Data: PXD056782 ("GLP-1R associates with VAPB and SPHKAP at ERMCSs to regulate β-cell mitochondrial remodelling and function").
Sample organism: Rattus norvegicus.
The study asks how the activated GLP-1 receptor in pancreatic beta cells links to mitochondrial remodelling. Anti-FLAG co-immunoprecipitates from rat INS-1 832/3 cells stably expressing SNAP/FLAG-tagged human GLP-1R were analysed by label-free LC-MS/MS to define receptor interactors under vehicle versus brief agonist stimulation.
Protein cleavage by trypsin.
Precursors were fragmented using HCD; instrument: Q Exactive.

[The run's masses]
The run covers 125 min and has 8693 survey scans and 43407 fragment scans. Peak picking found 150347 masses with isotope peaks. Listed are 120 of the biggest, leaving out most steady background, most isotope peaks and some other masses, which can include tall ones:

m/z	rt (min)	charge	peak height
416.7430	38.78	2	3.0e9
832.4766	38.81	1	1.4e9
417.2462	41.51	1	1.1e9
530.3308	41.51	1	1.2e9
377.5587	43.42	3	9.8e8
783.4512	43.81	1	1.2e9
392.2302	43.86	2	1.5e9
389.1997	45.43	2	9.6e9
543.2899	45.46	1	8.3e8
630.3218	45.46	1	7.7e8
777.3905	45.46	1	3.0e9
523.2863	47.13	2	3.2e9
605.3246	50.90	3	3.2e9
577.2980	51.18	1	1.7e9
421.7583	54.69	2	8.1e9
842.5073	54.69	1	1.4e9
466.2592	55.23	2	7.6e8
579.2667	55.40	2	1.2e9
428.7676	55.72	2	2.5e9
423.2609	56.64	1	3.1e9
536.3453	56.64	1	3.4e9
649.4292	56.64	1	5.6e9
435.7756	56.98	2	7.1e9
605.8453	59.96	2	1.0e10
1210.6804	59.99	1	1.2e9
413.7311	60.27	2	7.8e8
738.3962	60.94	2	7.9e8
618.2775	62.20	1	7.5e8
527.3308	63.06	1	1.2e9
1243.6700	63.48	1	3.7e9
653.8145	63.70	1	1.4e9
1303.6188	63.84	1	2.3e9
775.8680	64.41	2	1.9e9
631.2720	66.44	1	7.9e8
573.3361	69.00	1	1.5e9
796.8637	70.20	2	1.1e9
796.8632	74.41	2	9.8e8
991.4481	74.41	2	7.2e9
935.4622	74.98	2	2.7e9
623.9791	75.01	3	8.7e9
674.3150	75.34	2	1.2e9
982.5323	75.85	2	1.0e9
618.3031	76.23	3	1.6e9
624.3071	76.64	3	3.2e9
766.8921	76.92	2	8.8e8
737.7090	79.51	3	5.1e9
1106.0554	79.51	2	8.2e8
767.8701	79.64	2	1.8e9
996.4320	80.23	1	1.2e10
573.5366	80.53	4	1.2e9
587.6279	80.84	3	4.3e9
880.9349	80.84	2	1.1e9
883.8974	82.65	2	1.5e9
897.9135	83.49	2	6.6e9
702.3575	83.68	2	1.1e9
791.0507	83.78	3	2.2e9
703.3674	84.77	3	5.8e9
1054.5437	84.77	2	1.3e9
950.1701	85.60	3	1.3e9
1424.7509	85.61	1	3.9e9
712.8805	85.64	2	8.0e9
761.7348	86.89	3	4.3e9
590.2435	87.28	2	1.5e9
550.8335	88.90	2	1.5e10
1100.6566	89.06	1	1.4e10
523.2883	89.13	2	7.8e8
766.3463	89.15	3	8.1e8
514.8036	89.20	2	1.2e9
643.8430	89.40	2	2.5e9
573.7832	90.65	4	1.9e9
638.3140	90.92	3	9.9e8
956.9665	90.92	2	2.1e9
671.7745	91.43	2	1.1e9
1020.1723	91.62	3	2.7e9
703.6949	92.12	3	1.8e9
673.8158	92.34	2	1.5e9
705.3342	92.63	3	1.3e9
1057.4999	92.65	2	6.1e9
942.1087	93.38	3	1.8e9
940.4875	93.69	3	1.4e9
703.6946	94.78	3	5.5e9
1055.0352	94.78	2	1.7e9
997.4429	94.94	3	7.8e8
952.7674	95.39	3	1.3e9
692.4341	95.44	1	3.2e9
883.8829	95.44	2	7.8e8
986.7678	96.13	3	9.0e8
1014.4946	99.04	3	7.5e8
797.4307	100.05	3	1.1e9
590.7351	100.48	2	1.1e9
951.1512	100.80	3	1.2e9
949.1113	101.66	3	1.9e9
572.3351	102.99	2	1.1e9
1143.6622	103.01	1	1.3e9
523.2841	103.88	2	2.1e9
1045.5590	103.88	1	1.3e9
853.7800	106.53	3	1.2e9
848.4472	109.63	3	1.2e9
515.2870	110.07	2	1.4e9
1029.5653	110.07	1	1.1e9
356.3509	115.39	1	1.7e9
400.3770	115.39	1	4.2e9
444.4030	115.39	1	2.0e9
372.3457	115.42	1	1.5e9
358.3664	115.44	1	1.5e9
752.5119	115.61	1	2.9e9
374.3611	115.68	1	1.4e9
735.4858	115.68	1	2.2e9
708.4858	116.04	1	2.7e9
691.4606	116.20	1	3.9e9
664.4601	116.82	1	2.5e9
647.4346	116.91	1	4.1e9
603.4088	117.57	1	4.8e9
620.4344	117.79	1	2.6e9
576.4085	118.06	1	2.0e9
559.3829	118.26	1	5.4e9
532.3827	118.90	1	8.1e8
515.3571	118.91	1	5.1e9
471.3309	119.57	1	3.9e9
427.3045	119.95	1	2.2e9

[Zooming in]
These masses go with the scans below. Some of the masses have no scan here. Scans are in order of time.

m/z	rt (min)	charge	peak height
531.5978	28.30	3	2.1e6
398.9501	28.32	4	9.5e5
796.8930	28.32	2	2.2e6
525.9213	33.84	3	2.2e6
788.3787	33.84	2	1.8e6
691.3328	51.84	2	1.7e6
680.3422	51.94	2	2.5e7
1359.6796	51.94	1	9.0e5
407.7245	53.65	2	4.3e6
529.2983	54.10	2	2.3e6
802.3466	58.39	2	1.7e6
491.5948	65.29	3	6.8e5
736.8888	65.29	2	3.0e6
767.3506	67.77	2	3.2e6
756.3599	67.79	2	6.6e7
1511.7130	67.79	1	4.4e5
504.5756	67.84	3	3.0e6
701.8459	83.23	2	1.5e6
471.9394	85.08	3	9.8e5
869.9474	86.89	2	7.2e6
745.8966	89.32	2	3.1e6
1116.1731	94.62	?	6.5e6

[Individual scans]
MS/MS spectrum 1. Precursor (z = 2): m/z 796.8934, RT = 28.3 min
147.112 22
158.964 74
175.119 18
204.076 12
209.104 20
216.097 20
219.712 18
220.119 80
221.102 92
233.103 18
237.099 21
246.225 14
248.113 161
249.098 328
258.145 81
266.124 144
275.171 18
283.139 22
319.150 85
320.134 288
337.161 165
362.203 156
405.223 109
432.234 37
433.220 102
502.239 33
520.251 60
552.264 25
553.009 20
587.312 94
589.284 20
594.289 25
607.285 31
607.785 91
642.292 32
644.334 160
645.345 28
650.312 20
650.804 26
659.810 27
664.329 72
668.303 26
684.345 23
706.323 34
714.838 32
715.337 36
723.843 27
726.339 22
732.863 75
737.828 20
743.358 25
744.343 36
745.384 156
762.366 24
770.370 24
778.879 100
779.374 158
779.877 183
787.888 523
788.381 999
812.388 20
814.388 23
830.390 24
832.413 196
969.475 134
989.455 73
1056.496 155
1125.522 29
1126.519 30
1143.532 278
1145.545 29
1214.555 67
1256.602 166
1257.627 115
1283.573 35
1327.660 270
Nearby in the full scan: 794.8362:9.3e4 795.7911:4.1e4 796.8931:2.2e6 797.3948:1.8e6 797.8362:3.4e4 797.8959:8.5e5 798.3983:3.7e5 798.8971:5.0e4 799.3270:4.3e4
Labelled peaks: 147.11 y1 | 275.17 y2 | 362.20 y3 | 587.31 y5 | 644.33 y6 | 745.38 y7 | 832.41 y8 | 969.48 y9 | 1056.50 y10 | 1143.53 y11 | 1327.66 y13 | 664.33 y13(2+) | 732.86 y14(2+) | 266.12 b2 | 337.16 b3 | 552.26 b11(2+) | 659.81 b13(2+) | 723.84 b14(2+) | 258.15 y2-NH3 | 1125.52 y11-H2O | 1126.52 y11-NH3 | 248.11 b2-H2O | 249.10 b2-NH3 | 319.15 b3-H2O | 320.13 b3-NH3 | 432.23 b4-H2O | 433.22 b4-NH3 | 520.25 b5-NH3 | 607.29 b6-NH3 | 743.36 b7-H2O | 744.34 b7-NH3 | 830.39 b8-H2O | 1214.56 b12-NH3 | 607.79 b12-NH3(2+) | 650.80 b13-H2O(2+) | 714.84 b14-H2O(2+) | 787.89 prec-H2O(2+) | 788.38 prec-NH3(2+) | 209.10 int HA | 216.10 int QS | 283.14 int GPQ | 715.34 b14-H2O(2+)+i
Top hit: QHALSSHSTGPQSQK
Estimated confidence: 0.99
Other possibilities: none

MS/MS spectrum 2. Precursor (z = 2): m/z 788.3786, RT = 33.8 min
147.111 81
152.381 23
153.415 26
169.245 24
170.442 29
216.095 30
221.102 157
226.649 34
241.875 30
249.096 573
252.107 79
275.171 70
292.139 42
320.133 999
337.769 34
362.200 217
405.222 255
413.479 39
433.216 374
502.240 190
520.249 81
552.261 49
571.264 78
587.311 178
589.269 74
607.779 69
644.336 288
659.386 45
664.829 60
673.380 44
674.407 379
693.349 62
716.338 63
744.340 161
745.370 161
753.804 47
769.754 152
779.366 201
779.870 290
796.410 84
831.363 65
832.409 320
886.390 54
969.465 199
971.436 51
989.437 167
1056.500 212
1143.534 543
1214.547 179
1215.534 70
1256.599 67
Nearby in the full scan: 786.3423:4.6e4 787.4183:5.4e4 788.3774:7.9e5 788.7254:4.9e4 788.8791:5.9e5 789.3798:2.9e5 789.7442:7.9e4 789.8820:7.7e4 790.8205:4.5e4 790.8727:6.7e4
Compared with scan 1, this peptide measures about 17.03 Da lighter. Recurring here: scan 1's y3, y5, y6, y7, y8, y9, y10 and y11. Moved by the same mass: that scan's b2 to 249.10, b3 to 320.13.
Labelled peaks: 147.11 y1 | 275.17 y2 | 362.20 y3 | 587.31 y5 | 644.34 y6 | 745.37 y7 | 832.41 y8 | 969.47 y9 | 1056.50 y10 | 1143.53 y11 | 1256.60 y12 | 249.10 b2 | 320.13 b3 | 433.22 b4 | 520.25 b5 | 744.34 b7 | 831.36 b8 | 989.44 b10 | 1214.55 b12 | 607.78 b12(2+) | 502.24 b5-H2O | 589.27 b6-H2O | 971.44 b10-H2O | 221.10 a2 | 292.14 a3 | 405.22 a4 | 716.34 a7 | 779.37 prec-H2O(2+) | 779.87 prec-NH3(2+) | 216.10 int QS
Top hit: [Gln->pyro-Glu]-QHALSSHSTGPQSQK
Estimated confidence: 0.99
Other possibilities: none

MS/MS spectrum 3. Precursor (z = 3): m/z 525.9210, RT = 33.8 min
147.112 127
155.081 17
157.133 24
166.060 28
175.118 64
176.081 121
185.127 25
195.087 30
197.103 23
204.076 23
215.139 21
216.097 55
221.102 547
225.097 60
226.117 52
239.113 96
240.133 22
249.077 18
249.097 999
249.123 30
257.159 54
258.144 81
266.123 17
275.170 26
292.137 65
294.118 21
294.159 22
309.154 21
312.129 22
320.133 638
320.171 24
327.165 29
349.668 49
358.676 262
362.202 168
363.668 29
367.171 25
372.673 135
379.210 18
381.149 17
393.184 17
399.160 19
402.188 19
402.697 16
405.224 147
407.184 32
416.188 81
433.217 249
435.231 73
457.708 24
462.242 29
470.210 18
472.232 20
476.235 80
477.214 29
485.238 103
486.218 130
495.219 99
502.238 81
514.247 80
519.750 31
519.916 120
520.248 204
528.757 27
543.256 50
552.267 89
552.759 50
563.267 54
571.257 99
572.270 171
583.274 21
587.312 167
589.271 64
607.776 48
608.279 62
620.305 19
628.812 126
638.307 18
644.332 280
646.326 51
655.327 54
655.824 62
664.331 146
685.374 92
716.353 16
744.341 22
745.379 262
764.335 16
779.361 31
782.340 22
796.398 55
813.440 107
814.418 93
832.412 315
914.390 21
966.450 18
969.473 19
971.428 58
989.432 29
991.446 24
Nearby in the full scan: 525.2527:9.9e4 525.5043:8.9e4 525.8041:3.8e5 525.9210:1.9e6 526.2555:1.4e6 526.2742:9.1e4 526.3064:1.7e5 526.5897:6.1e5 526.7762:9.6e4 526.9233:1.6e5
Same neutral mass as scan 2, in a different charge state and at about the same time. Recurring here: scan 2's y1, y2, y3, y5, y6, y7, y8 and y9.
Labelled peaks: 147.11 y1 | 275.17 y2 | 362.20 y3 | 587.31 y5 | 294.16 y5(2+) | 644.33 y6 | 745.38 y7 | 832.41 y8 | 969.47 y9 | 485.24 y9(2+) | 528.76 y10(2+) | 572.27 y11(2+) | 628.81 y12(2+) | 664.33 y13(2+) | 249.10 b2 | 320.13 b3 | 433.22 b4 | 520.25 b5 | 744.34 b7 | 372.67 b7(2+) | 416.19 b8(2+) | 989.43 b10 | 495.22 b10(2+) | 607.78 b12(2+) | 257.16 y2-H2O | 258.14 y2-NH3 | 476.24 y9-H2O(2+) | 519.75 y10-H2O(2+) | 563.27 y11-H2O(2+) | 655.33 y13-H2O(2+) | 502.24 b5-H2O | 589.27 b6-H2O | 363.67 b7-H2O(2+) | 407.18 b8-H2O(2+) | 457.71 b9-H2O(2+) | 971.43 b10-H2O | 486.22 b10-H2O(2+) | 221.10 a2 | 292.14 a3 | 405.22 a4 | 519.92 prec-H2O(3+) | 155.08 int GP | 157.13 int AL-CO | 185.13 int AL | 197.10 int SH-CO | 216.10 int QS | 225.10 int SH | 226.12 int PQ | 294.12 int SSH-H2O | 312.13 int SSH | 399.16 int SSHS | 608.28 b12(2+)+i | 655.82 y13-H2O(2+)+i
Top hit: [Gln->pyro-Glu]-QHALSSHSTGPQSQK
Estimated confidence: 0.99
Other possibilities: none

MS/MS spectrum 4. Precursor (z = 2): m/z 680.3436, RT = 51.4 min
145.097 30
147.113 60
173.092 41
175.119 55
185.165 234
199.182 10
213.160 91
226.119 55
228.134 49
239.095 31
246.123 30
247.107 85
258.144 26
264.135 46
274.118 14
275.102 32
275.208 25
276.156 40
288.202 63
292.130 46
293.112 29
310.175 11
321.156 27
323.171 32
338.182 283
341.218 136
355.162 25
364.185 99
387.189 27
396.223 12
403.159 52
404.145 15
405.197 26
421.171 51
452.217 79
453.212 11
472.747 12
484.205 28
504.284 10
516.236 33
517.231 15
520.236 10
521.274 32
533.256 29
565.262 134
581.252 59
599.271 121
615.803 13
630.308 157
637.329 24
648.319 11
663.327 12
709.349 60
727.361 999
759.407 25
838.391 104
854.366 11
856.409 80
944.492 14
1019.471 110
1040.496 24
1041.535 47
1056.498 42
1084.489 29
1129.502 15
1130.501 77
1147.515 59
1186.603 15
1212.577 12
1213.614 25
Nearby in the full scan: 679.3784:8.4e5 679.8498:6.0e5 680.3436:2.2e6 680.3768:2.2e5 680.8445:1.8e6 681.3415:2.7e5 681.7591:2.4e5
Labelled peaks: 147.11 y1 | 276.16 y2 | 405.20 y3 | 533.26 y4 | 630.31 y5 | 727.36 y6 | 364.19 y6(2+) | 856.41 y7 | 1019.47 y8 | 1147.52 y9 | 213.16 b2 | 341.22 b3 | 504.28 b4 | 258.14 y2-H2O | 387.19 y3-H2O | 516.24 y4-NH3 | 709.35 y6-H2O | 838.39 y7-H2O | 1129.50 y9-H2O | 1130.50 y9-NH3 | 565.26 y9-H2O(2+) | 185.17 a2 | 226.12 int PQ | 228.13 int VQ | 264.14 int QY-CO | 275.10 int YE-H2O | 292.13 int QY | 293.11 int YE | 323.17 int PPQ | 355.16 int PQE | 403.16 int QYE-H2O | 421.17 int QYE | 452.22 int EPPQ | 484.21 int PQEE
Top hit: LVQYEPPQEEK
Estimated confidence: 0.99
Other possibilities: none

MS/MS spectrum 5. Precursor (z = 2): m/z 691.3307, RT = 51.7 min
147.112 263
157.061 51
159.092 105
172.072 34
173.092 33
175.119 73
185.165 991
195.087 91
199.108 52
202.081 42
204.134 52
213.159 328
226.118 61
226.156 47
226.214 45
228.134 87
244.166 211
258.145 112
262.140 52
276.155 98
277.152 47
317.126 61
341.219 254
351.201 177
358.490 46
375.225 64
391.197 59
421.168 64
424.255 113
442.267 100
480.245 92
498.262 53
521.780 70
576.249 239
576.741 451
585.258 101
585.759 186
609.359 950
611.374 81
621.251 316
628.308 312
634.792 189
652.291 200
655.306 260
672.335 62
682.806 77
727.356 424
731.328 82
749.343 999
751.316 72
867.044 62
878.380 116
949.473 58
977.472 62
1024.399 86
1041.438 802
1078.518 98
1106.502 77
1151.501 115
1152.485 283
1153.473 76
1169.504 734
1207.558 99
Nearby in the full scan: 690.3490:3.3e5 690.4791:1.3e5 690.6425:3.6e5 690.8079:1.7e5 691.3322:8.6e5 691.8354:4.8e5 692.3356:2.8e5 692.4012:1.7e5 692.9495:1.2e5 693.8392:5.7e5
Against scan 4, this peptide measures about 21.97 Da heavier. Recurring here: scan 4's b2, b3, y1, y2 and y6. Shifted by that mass: that scan's y7 to 878.38, y8 to 1041.44, y9 to 1169.50.
Labelled peaks: 147.11 y1 | 276.16 y2 | 727.36 y6 | 878.38 y7 | 1041.44 y8 | 1169.50 y9 | 585.26 y9(2+) | 634.79 y10(2+) | 213.16 b2 | 341.22 b3 | 655.31 b5 | 977.47 b8 | 1106.50 b9 | 258.15 y2-H2O | 1151.50 y9-H2O | 1152.49 y9-NH3 | 576.25 y9-H2O(2+) | 576.74 y9-NH3(2+) | 185.17 a2 | 949.47 a8 | 1078.52 a9 | 226.12 int PQ | 228.13 int VQ | 391.20 int VQY
Top hit: LVQYEPPQEEK plus a sodium ion in place of a proton (+21.982 Da), site not determined
Estimated confidence: 0.90
Other possibilities: none

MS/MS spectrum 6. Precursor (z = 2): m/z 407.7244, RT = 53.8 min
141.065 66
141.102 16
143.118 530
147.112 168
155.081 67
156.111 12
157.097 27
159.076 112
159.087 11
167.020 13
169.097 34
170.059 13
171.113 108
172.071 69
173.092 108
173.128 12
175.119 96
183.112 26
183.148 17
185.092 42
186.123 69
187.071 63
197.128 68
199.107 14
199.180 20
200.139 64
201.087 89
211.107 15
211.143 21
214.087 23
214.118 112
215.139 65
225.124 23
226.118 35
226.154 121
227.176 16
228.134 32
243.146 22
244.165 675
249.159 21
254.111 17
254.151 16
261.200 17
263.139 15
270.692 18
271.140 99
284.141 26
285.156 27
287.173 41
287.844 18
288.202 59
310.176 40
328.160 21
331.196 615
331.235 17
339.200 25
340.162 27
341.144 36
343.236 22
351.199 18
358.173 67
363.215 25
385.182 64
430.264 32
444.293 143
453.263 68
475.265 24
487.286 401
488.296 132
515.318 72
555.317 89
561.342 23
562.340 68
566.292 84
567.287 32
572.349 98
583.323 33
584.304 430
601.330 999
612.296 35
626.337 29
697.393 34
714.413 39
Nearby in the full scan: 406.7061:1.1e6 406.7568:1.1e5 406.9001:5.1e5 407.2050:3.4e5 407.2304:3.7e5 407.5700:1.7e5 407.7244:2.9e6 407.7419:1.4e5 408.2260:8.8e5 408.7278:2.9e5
Labelled peaks: 147.11 y1 | 343.24 y3 | 430.26 y4 | 487.29 y5 | 601.33 y6 | 214.12 b2 | 328.16 b3 | 385.18 b4 | 583.32 y6-H2O | 584.30 y6-NH3 | 186.12 a2 | 271.14 int VNG | 358.17 int VNGS
Top hit: NVNGSPVK
Estimated confidence: 0.90
Other possibilities: NVNGSVPK - 0.05
The order of two neighbouring residues is in doubt.

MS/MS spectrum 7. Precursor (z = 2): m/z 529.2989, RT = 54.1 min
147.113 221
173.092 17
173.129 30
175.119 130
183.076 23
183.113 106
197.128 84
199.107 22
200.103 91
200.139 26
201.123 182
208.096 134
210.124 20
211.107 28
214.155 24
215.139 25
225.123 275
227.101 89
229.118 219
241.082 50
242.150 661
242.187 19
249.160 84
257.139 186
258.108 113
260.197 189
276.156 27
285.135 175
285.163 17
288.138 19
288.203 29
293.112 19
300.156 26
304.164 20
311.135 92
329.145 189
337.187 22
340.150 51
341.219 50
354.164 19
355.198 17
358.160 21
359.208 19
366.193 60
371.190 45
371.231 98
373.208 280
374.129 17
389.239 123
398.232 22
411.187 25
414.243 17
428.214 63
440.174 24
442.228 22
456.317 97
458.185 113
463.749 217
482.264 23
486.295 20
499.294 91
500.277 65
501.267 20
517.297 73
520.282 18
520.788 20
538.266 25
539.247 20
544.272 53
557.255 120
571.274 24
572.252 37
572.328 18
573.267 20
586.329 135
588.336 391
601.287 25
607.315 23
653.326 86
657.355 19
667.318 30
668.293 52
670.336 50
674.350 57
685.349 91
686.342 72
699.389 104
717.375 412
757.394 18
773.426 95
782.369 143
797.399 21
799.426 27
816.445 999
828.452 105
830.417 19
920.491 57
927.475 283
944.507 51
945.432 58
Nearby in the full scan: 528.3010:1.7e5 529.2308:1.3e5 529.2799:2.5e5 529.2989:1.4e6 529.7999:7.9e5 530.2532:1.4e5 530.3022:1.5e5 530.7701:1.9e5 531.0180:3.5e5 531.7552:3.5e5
Labelled peaks: 147.11 y1 | 260.20 y2 | 389.24 y3 | 517.30 y4 | 588.34 y5 | 717.38 y6 | 816.45 y7 | 944.51 y8 | 242.15 b2 | 341.22 b3 | 242.19 y2-H2O | 371.23 y3-H2O | 799.43 y7-NH3 | 927.48 y8-NH3 | 463.75 y8-H2O(2+) | 225.12 b2-NH3 | 214.16 a2 | 520.79 prec-NH3(2+) | 200.10 int AQ | 201.12 int VE-CO | 211.11 int VE-H2O | 229.12 int VE | 258.11 int QE | 300.16 int VEA | 311.14 int EAQ-H2O | 329.15 int EAQ | 371.19 int QEL | 428.21 int QVEA | 442.23 int AQEL | 458.19 int EAQE
Top hit: LQVEAQELK
Estimated confidence: 0.99
Other possibilities: none

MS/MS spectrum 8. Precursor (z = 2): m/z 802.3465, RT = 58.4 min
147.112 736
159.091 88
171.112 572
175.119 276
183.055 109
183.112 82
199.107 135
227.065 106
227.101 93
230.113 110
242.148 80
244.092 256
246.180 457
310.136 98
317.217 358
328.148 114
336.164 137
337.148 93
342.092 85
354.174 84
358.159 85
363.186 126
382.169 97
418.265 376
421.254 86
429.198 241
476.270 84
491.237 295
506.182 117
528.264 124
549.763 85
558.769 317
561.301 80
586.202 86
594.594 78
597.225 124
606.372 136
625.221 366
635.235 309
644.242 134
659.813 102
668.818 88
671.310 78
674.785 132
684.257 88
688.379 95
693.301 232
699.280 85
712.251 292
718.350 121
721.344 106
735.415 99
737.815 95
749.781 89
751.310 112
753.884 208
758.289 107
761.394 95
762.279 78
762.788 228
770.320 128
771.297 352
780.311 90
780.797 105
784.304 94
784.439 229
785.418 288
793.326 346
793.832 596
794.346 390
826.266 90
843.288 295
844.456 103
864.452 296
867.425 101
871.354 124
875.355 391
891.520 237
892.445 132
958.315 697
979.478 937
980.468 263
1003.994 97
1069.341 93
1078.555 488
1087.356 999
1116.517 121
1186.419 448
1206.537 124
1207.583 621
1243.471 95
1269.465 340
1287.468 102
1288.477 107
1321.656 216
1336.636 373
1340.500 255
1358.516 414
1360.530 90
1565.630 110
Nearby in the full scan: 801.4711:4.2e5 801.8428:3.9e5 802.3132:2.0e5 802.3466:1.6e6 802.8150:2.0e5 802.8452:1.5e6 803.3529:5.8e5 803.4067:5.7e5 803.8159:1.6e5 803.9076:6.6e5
Labelled peaks: 147.11 y1 | 246.18 y2 | 317.22 y3 | 418.27 y4 | 761.39 y7 | 892.45 y8 | 979.48 y9 | 1116.52 y10 | 558.77 y10(2+) | 737.82 y13(2+) | 625.22 b5 | 712.25 b6 | 843.29 b7 | 958.32 b8 | 1087.36 b9 | 1186.42 b10 | 1287.47 b11 | 644.24 b11(2+) | 1358.52 b12 | 549.76 y10-H2O(2+) | 671.31 y12-H2O(2+) | 227.07 b2-H2O | 826.27 b7-NH3 | 1069.34 b9-H2O | 1269.47 b11-H2O | 635.24 b11-H2O(2+) | 1340.50 b12-H2O | 597.23 a5 | 684.26 a6 | 793.83 prec-NH3(2+) | 171.11 int AV | 244.09 int DQ | 1288.48 b11+i
Top hit: [Acetyl]-SDQDHSMDEVTAVK
Estimated confidence: 0.99
Other possibilities: none

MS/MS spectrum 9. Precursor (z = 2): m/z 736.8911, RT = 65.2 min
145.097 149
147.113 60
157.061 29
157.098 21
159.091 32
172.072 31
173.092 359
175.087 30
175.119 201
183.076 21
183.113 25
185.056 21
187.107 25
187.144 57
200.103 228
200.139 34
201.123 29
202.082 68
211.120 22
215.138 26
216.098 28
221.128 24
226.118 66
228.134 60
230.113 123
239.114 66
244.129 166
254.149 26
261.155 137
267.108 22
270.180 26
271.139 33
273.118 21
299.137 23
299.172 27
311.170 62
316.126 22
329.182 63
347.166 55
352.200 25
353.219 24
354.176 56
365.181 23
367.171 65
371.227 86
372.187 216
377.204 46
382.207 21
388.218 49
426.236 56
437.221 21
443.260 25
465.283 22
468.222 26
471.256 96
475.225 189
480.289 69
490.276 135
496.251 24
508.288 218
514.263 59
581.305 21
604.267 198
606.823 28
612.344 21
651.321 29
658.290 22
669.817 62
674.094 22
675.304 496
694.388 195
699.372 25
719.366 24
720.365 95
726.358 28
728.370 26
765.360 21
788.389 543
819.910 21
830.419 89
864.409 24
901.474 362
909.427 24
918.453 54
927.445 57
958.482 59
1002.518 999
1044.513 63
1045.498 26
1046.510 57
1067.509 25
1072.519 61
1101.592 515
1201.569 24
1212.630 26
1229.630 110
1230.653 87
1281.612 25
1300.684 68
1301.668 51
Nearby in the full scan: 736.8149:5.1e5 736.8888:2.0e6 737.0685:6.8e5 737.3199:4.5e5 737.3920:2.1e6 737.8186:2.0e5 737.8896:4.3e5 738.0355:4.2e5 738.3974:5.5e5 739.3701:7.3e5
Labelled peaks: 175.12 y1 | 347.17 y3 | 475.23 y4 | 604.27 y5 | 675.30 y6 | 788.39 y7 | 901.47 y8 | 1002.52 y9 | 1101.59 y10 | 1300.68 y12 | 173.09 b2 | 244.13 b3 | 372.19 b4 | 471.26 b5 | 273.12 y2-NH3 | 1212.63 y11-NH3 | 226.12 b3-H2O | 354.18 b4-H2O | 145.10 a2 | 443.26 a5 | 728.37 prec-NH3(2+) | 183.11 int VT-H2O | 187.14 int TL-CO | 200.10 int AQ | 200.14 int QV-CO | 201.12 int VT | 215.14 int TL | 228.13 int QV | 271.14 int AAQ | 299.17 int AQV | 311.17 int QVT-H2O | 329.18 int QVT
Top hit: TAAQVTLLAEQGDR
Estimated confidence: 0.99
Other possibilities: none

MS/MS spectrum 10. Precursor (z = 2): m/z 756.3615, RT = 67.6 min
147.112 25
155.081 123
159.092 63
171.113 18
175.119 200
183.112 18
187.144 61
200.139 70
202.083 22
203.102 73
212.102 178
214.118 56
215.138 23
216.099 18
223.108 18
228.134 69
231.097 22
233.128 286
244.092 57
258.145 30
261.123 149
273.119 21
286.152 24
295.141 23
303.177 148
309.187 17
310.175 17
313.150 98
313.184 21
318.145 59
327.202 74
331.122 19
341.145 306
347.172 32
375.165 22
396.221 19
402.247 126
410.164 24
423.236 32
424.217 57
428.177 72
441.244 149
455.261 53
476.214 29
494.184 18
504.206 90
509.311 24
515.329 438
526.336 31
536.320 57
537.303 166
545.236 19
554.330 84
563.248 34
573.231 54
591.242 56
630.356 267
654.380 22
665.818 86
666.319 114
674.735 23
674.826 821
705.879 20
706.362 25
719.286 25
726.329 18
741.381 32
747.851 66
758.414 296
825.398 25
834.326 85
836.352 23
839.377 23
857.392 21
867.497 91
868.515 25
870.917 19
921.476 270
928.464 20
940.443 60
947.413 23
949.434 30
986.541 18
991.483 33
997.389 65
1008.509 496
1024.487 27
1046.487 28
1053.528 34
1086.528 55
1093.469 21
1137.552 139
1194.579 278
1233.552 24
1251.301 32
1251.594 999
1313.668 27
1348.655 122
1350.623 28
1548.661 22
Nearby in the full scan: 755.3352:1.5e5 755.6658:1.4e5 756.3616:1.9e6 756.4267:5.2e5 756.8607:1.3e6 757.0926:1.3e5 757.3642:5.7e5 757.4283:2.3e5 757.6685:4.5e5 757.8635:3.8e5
Labelled peaks: 175.12 y1 | 303.18 y2 | 402.25 y3 | 515.33 y4 | 630.36 y5 | 758.41 y6 | 921.48 y7 | 1008.51 y8 | 1137.55 y9 | 1194.58 y10 | 1251.59 y11 | 1348.66 y12 | 674.83 y12(2+) | 261.12 b2 | 318.15 b3 | 375.17 b4 | 504.21 b5 | 591.24 b6 | 997.39 b9 | 286.15 y2-NH3 | 741.38 y6-NH3 | 991.48 y8-NH3 | 665.82 y12-H2O(2+) | 666.32 y12-NH3(2+) | 573.23 b6-H2O | 233.13 a2 | 347.17 a4 | 476.21 a5 | 563.25 a6 | 747.85 prec-NH3(2+) | 155.08 int PG | 200.14 int VQ-CO | 212.10 int PGG | 216.10 int QD-CO | 228.13 int VQ | 244.09 int QD | 331.12 int GGES | 341.15 int PGGE | 428.18 int PGGES | 494.18 int SYQD
Top hit: YPGGESYQDLVQR
Estimated confidence: 0.99
Other possibilities: none

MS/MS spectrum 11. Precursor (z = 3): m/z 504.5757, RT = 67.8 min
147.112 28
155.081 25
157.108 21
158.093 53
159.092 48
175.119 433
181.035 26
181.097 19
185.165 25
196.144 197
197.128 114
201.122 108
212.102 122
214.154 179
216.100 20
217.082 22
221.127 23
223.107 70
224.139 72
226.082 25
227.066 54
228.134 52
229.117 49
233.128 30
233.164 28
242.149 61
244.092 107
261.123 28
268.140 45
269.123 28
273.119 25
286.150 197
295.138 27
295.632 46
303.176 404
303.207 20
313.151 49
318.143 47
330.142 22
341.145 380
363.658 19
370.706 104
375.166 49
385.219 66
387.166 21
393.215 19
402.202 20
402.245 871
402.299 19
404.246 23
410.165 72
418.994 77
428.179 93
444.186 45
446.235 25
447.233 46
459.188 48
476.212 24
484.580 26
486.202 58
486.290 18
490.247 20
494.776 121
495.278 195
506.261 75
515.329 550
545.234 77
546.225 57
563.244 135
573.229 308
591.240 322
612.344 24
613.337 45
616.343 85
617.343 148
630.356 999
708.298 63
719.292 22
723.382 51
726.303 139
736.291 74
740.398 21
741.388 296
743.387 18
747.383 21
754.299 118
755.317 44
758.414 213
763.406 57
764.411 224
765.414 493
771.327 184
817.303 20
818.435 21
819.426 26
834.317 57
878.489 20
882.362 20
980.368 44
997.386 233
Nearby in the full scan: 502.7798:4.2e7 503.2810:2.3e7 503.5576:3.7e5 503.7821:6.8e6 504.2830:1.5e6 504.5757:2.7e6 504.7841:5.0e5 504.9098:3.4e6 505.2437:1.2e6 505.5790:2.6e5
The same neutral mass as scan 10, at another charge and at about the same time. The peaks in common include scan 10's b6, b9, y1, y2, y3, y4, y5 and y6.
Labelled peaks: 175.12 y1 | 303.18 y2 | 402.25 y3 | 515.33 y4 | 630.36 y5 | 758.41 y6 | 261.12 b2 | 318.14 b3 | 375.17 b4 | 591.24 b6 | 754.30 b7 | 882.36 b8 | 997.39 b9 | 157.11 y1-H2O | 158.09 y1-NH3 | 286.15 y2-NH3 | 385.22 y3-NH3 | 612.34 y5-H2O | 740.40 y6-H2O | 741.39 y6-NH3 | 370.71 y6-H2O(2+) | 486.20 b5-H2O | 573.23 b6-H2O | 736.29 b7-H2O | 980.37 b9-NH3 | 233.13 a2 | 563.24 a6 | 726.30 a7 | 155.08 int PG | 201.12 int DL-CO | 212.10 int PGG | 217.08 int ES | 228.13 int VQ | 229.12 int DL | 244.09 int QD | 341.15 int PGGE | 428.18 int PGGES
Top hit: YPGGESYQDLVQR
Estimated confidence: 0.98
Other possibilities: none

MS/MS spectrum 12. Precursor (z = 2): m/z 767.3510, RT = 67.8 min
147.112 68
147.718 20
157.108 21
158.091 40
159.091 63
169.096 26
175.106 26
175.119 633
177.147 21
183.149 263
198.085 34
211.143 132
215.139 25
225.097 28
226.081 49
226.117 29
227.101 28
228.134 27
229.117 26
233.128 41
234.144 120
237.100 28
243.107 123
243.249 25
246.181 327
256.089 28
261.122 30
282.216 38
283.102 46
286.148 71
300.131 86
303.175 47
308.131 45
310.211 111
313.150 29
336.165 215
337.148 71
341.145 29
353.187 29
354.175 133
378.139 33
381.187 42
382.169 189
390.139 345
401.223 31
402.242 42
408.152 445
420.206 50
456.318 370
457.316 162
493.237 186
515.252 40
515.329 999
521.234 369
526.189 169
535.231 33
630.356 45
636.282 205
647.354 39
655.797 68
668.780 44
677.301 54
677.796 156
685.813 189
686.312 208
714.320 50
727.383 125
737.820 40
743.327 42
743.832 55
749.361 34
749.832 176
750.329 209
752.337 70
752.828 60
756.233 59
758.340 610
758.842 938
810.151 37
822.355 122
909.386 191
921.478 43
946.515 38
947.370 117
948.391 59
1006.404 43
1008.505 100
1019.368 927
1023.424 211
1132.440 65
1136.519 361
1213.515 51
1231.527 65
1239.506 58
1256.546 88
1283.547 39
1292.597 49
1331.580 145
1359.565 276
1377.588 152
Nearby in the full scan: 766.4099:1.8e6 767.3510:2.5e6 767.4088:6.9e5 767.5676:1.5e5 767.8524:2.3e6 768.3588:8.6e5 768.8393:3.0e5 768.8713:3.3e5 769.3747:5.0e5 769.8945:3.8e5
Compared with scan 10, this peptide measures about 21.98 Da heavier. Shared peaks include scan 10's b2, y1, y2, y3, y4, y5, y7 and y8. Shifted by that mass, divided by the ion's charge: scan 10's b5 to 526.19, b9 to 1019.37, y12(2+) to 685.81.
Labelled peaks: 175.12 y1 | 303.18 y2 | 402.24 y3 | 515.33 y4 | 630.36 y5 | 921.48 y7 | 1008.51 y8 | 685.81 y12(2+) | 261.12 b2 | 526.19 b5 | 1019.37 b9 | 1132.44 b10 | 1231.53 b11 | 1359.57 b12 | 157.11 y1-H2O | 158.09 y1-NH3 | 286.15 y2-NH3 | 1256.55 y11-NH3 | 677.30 y12-NH3(2+) | 300.13 b3-H2O | 1213.52 b11-H2O | 233.13 a2 | 1331.58 a12 | 758.34 prec-H2O(2+) | 758.84 prec-NH3(2+) | 228.13 int VQ | 229.12 int DL | 686.31 y12(2+)+i
Top hit: YPGGESYQDLVQR, carrying a sodium ion in place of a proton (+21.982 Da) at an undetermined site
Estimated confidence: 0.90
Other possibilities: none

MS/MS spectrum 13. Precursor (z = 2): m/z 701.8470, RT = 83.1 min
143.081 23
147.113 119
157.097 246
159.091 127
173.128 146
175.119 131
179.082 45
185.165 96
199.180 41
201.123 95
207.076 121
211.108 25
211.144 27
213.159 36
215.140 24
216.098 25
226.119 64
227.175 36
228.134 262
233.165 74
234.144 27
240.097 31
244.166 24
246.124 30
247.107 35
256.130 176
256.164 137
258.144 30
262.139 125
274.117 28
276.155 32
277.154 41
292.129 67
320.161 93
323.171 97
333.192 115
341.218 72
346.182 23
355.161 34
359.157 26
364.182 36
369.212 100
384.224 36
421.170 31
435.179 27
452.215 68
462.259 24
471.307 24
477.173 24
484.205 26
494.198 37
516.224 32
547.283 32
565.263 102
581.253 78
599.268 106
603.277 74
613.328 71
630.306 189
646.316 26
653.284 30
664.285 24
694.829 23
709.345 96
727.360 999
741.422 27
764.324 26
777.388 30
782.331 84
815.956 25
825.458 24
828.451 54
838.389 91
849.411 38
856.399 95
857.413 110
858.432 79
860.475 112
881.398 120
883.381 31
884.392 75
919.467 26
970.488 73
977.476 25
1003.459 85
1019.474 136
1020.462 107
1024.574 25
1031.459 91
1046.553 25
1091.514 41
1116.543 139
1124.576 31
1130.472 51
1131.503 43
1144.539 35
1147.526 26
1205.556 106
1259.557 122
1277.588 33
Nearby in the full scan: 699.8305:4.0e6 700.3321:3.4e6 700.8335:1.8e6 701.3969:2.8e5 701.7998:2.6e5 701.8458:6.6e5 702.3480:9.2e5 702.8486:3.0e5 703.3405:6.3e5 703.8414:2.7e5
Against scan 4, the neutral mass is about 43.01 Da heavier. Shared peaks include scan 4's y1, y2, y5, y6, y6(2+), y7, y8 and y9. Moved by the same mass: that scan's b2 to 256.16, b3 to 384.22, b4 to 547.28.
Labelled peaks: 147.11 y1 | 276.16 y2 | 630.31 y5 | 727.36 y6 | 364.18 y6(2+) | 856.40 y7 | 1019.47 y8 | 1147.53 y9 | 157.10 b1 | 256.16 b2 | 384.22 b3 | 547.28 b4 | 258.14 y2-H2O | 516.22 y4-NH3 | 709.35 y6-H2O | 838.39 y7-H2O | 565.26 y9-H2O(2+) | 323.17 int PPQ | 355.16 int PQE | 421.17 int QYE | 452.22 int EPPQ | 484.21 int PQEE | 581.25 int PPQEE
Top hit: [Carbamyl]-LVQYEPPQEEK
Estimated confidence: 0.90
Other possibilities: none

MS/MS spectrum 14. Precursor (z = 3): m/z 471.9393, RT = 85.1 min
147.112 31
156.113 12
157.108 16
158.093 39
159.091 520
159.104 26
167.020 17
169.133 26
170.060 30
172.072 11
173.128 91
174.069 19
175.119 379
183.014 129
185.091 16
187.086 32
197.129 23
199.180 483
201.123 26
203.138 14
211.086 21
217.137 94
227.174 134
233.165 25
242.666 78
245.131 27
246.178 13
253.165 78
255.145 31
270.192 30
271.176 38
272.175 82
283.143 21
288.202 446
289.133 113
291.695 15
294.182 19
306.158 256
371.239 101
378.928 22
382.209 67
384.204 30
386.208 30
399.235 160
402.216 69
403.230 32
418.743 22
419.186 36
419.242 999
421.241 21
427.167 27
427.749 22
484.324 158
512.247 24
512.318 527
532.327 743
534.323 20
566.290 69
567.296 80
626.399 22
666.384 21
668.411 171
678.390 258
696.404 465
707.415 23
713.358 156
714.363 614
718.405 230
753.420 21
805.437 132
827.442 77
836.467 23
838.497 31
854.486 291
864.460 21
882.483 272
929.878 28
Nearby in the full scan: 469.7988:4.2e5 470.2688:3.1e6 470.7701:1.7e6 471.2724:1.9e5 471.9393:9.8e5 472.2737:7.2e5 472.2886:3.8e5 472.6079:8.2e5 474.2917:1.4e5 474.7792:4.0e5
Labelled peaks: 175.12 y1 | 306.16 y2 | 419.24 y3 | 532.33 y4 | 718.41 y5 | 805.44 y6 | 270.19 b2 | 399.24 b3 | 512.32 b4 | 696.40 b6 | 882.48 b7 | 157.11 y1-H2O | 158.09 y1-NH3 | 289.13 y2-NH3 | 402.22 y3-NH3 | 253.17 b2-NH3 | 382.21 b3-NH3 | 678.39 b6-H2O | 371.24 a3 | 484.32 a4 | 668.41 a6 | 854.49 a7 | 185.09 int PS | 199.18 int IL-CO | 217.14 int LM-CO | 227.17 int IL | 245.13 int LM | 159.09 immonium W
Top hit: LRELPSWILMR
Estimated confidence: 0.99
Other possibilities: none

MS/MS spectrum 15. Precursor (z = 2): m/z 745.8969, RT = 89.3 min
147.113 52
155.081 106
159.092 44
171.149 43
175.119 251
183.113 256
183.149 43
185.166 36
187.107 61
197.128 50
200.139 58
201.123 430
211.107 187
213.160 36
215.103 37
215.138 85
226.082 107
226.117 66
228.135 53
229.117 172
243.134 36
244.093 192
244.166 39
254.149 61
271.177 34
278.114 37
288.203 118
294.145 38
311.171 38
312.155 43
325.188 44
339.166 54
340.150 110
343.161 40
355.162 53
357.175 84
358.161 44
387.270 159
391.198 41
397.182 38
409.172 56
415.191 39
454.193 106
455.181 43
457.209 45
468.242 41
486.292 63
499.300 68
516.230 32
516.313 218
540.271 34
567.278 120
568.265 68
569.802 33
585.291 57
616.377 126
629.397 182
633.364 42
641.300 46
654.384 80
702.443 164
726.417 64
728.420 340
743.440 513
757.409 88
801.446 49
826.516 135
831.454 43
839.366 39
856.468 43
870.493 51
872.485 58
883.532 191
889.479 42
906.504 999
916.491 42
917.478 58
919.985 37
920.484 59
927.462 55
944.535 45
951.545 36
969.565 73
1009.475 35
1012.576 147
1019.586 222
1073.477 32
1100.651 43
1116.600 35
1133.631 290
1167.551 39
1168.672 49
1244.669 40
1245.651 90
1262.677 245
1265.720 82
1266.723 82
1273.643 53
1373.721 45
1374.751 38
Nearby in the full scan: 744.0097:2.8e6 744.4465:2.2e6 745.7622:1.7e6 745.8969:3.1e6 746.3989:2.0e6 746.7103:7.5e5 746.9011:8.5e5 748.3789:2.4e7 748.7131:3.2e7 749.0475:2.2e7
Labelled peaks: 175.12 y1 | 288.20 y2 | 387.27 y3 | 516.31 y4 | 629.40 y5 | 743.44 y6 | 906.50 y7 | 1019.59 y8 | 1133.63 y9 | 1262.68 y10 | 229.12 b2 | 358.16 b3 | 585.29 b5 | 271.18 y2-NH3 | 726.42 y6-NH3 | 889.48 y7-NH3 | 1116.60 y9-NH3 | 1244.67 y10-H2O | 1245.65 y10-NH3 | 211.11 b2-H2O | 340.15 b3-H2O | 454.19 b4-H2O | 455.18 b4-NH3 | 567.28 b5-H2O | 568.27 b5-NH3 | 201.12 a2 | 185.17 int VL-CO | 200.14 int NL-CO | 213.16 int VL | 215.14 int IE-CO | 226.08 int EN-H2O | 228.14 int NL | 243.13 int IE | 244.09 int EN | 278.11 int YN | 339.17 int ENL-H2O | 343.16 int VEN | 357.18 int ENL | 391.20 int NLY
Top hit: EVENLYNIEVLR
Estimated confidence: 0.99
Other possibilities: none

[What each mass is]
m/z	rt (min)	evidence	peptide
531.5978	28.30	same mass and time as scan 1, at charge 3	QHALSSHSTGPQSQK
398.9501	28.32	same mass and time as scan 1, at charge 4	QHALSSHSTGPQSQK
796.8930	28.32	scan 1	QHALSSHSTGPQSQK
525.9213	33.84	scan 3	[Gln->pyro-Glu]-QHALSSHSTGPQSQK
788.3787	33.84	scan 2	[Gln->pyro-Glu]-QHALSSHSTGPQSQK
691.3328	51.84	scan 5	LVQYEPPQEEK and a sodium ion in place of a proton (+21.982 Da), position not fixed by the fragments
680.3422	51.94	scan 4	LVQYEPPQEEK
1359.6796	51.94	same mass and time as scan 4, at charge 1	LVQYEPPQEEK
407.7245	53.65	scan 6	NVNGSPVK
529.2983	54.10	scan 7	LQVEAQELK
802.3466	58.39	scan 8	[Acetyl]-SDQDHSMDEVTAVK
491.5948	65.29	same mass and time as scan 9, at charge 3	TAAQVTLLAEQGDR
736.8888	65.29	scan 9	TAAQVTLLAEQGDR
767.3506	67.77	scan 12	YPGGESYQDLVQR, carrying a sodium ion in place of a proton (+21.982 Da) at an undetermined site
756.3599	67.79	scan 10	YPGGESYQDLVQR
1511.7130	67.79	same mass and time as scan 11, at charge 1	YPGGESYQDLVQR
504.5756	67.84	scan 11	YPGGESYQDLVQR
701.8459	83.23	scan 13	[Carbamyl]-LVQYEPPQEEK
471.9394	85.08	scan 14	LRELPSWILMR
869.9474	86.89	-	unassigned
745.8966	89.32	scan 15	EVENLYNIEVLR
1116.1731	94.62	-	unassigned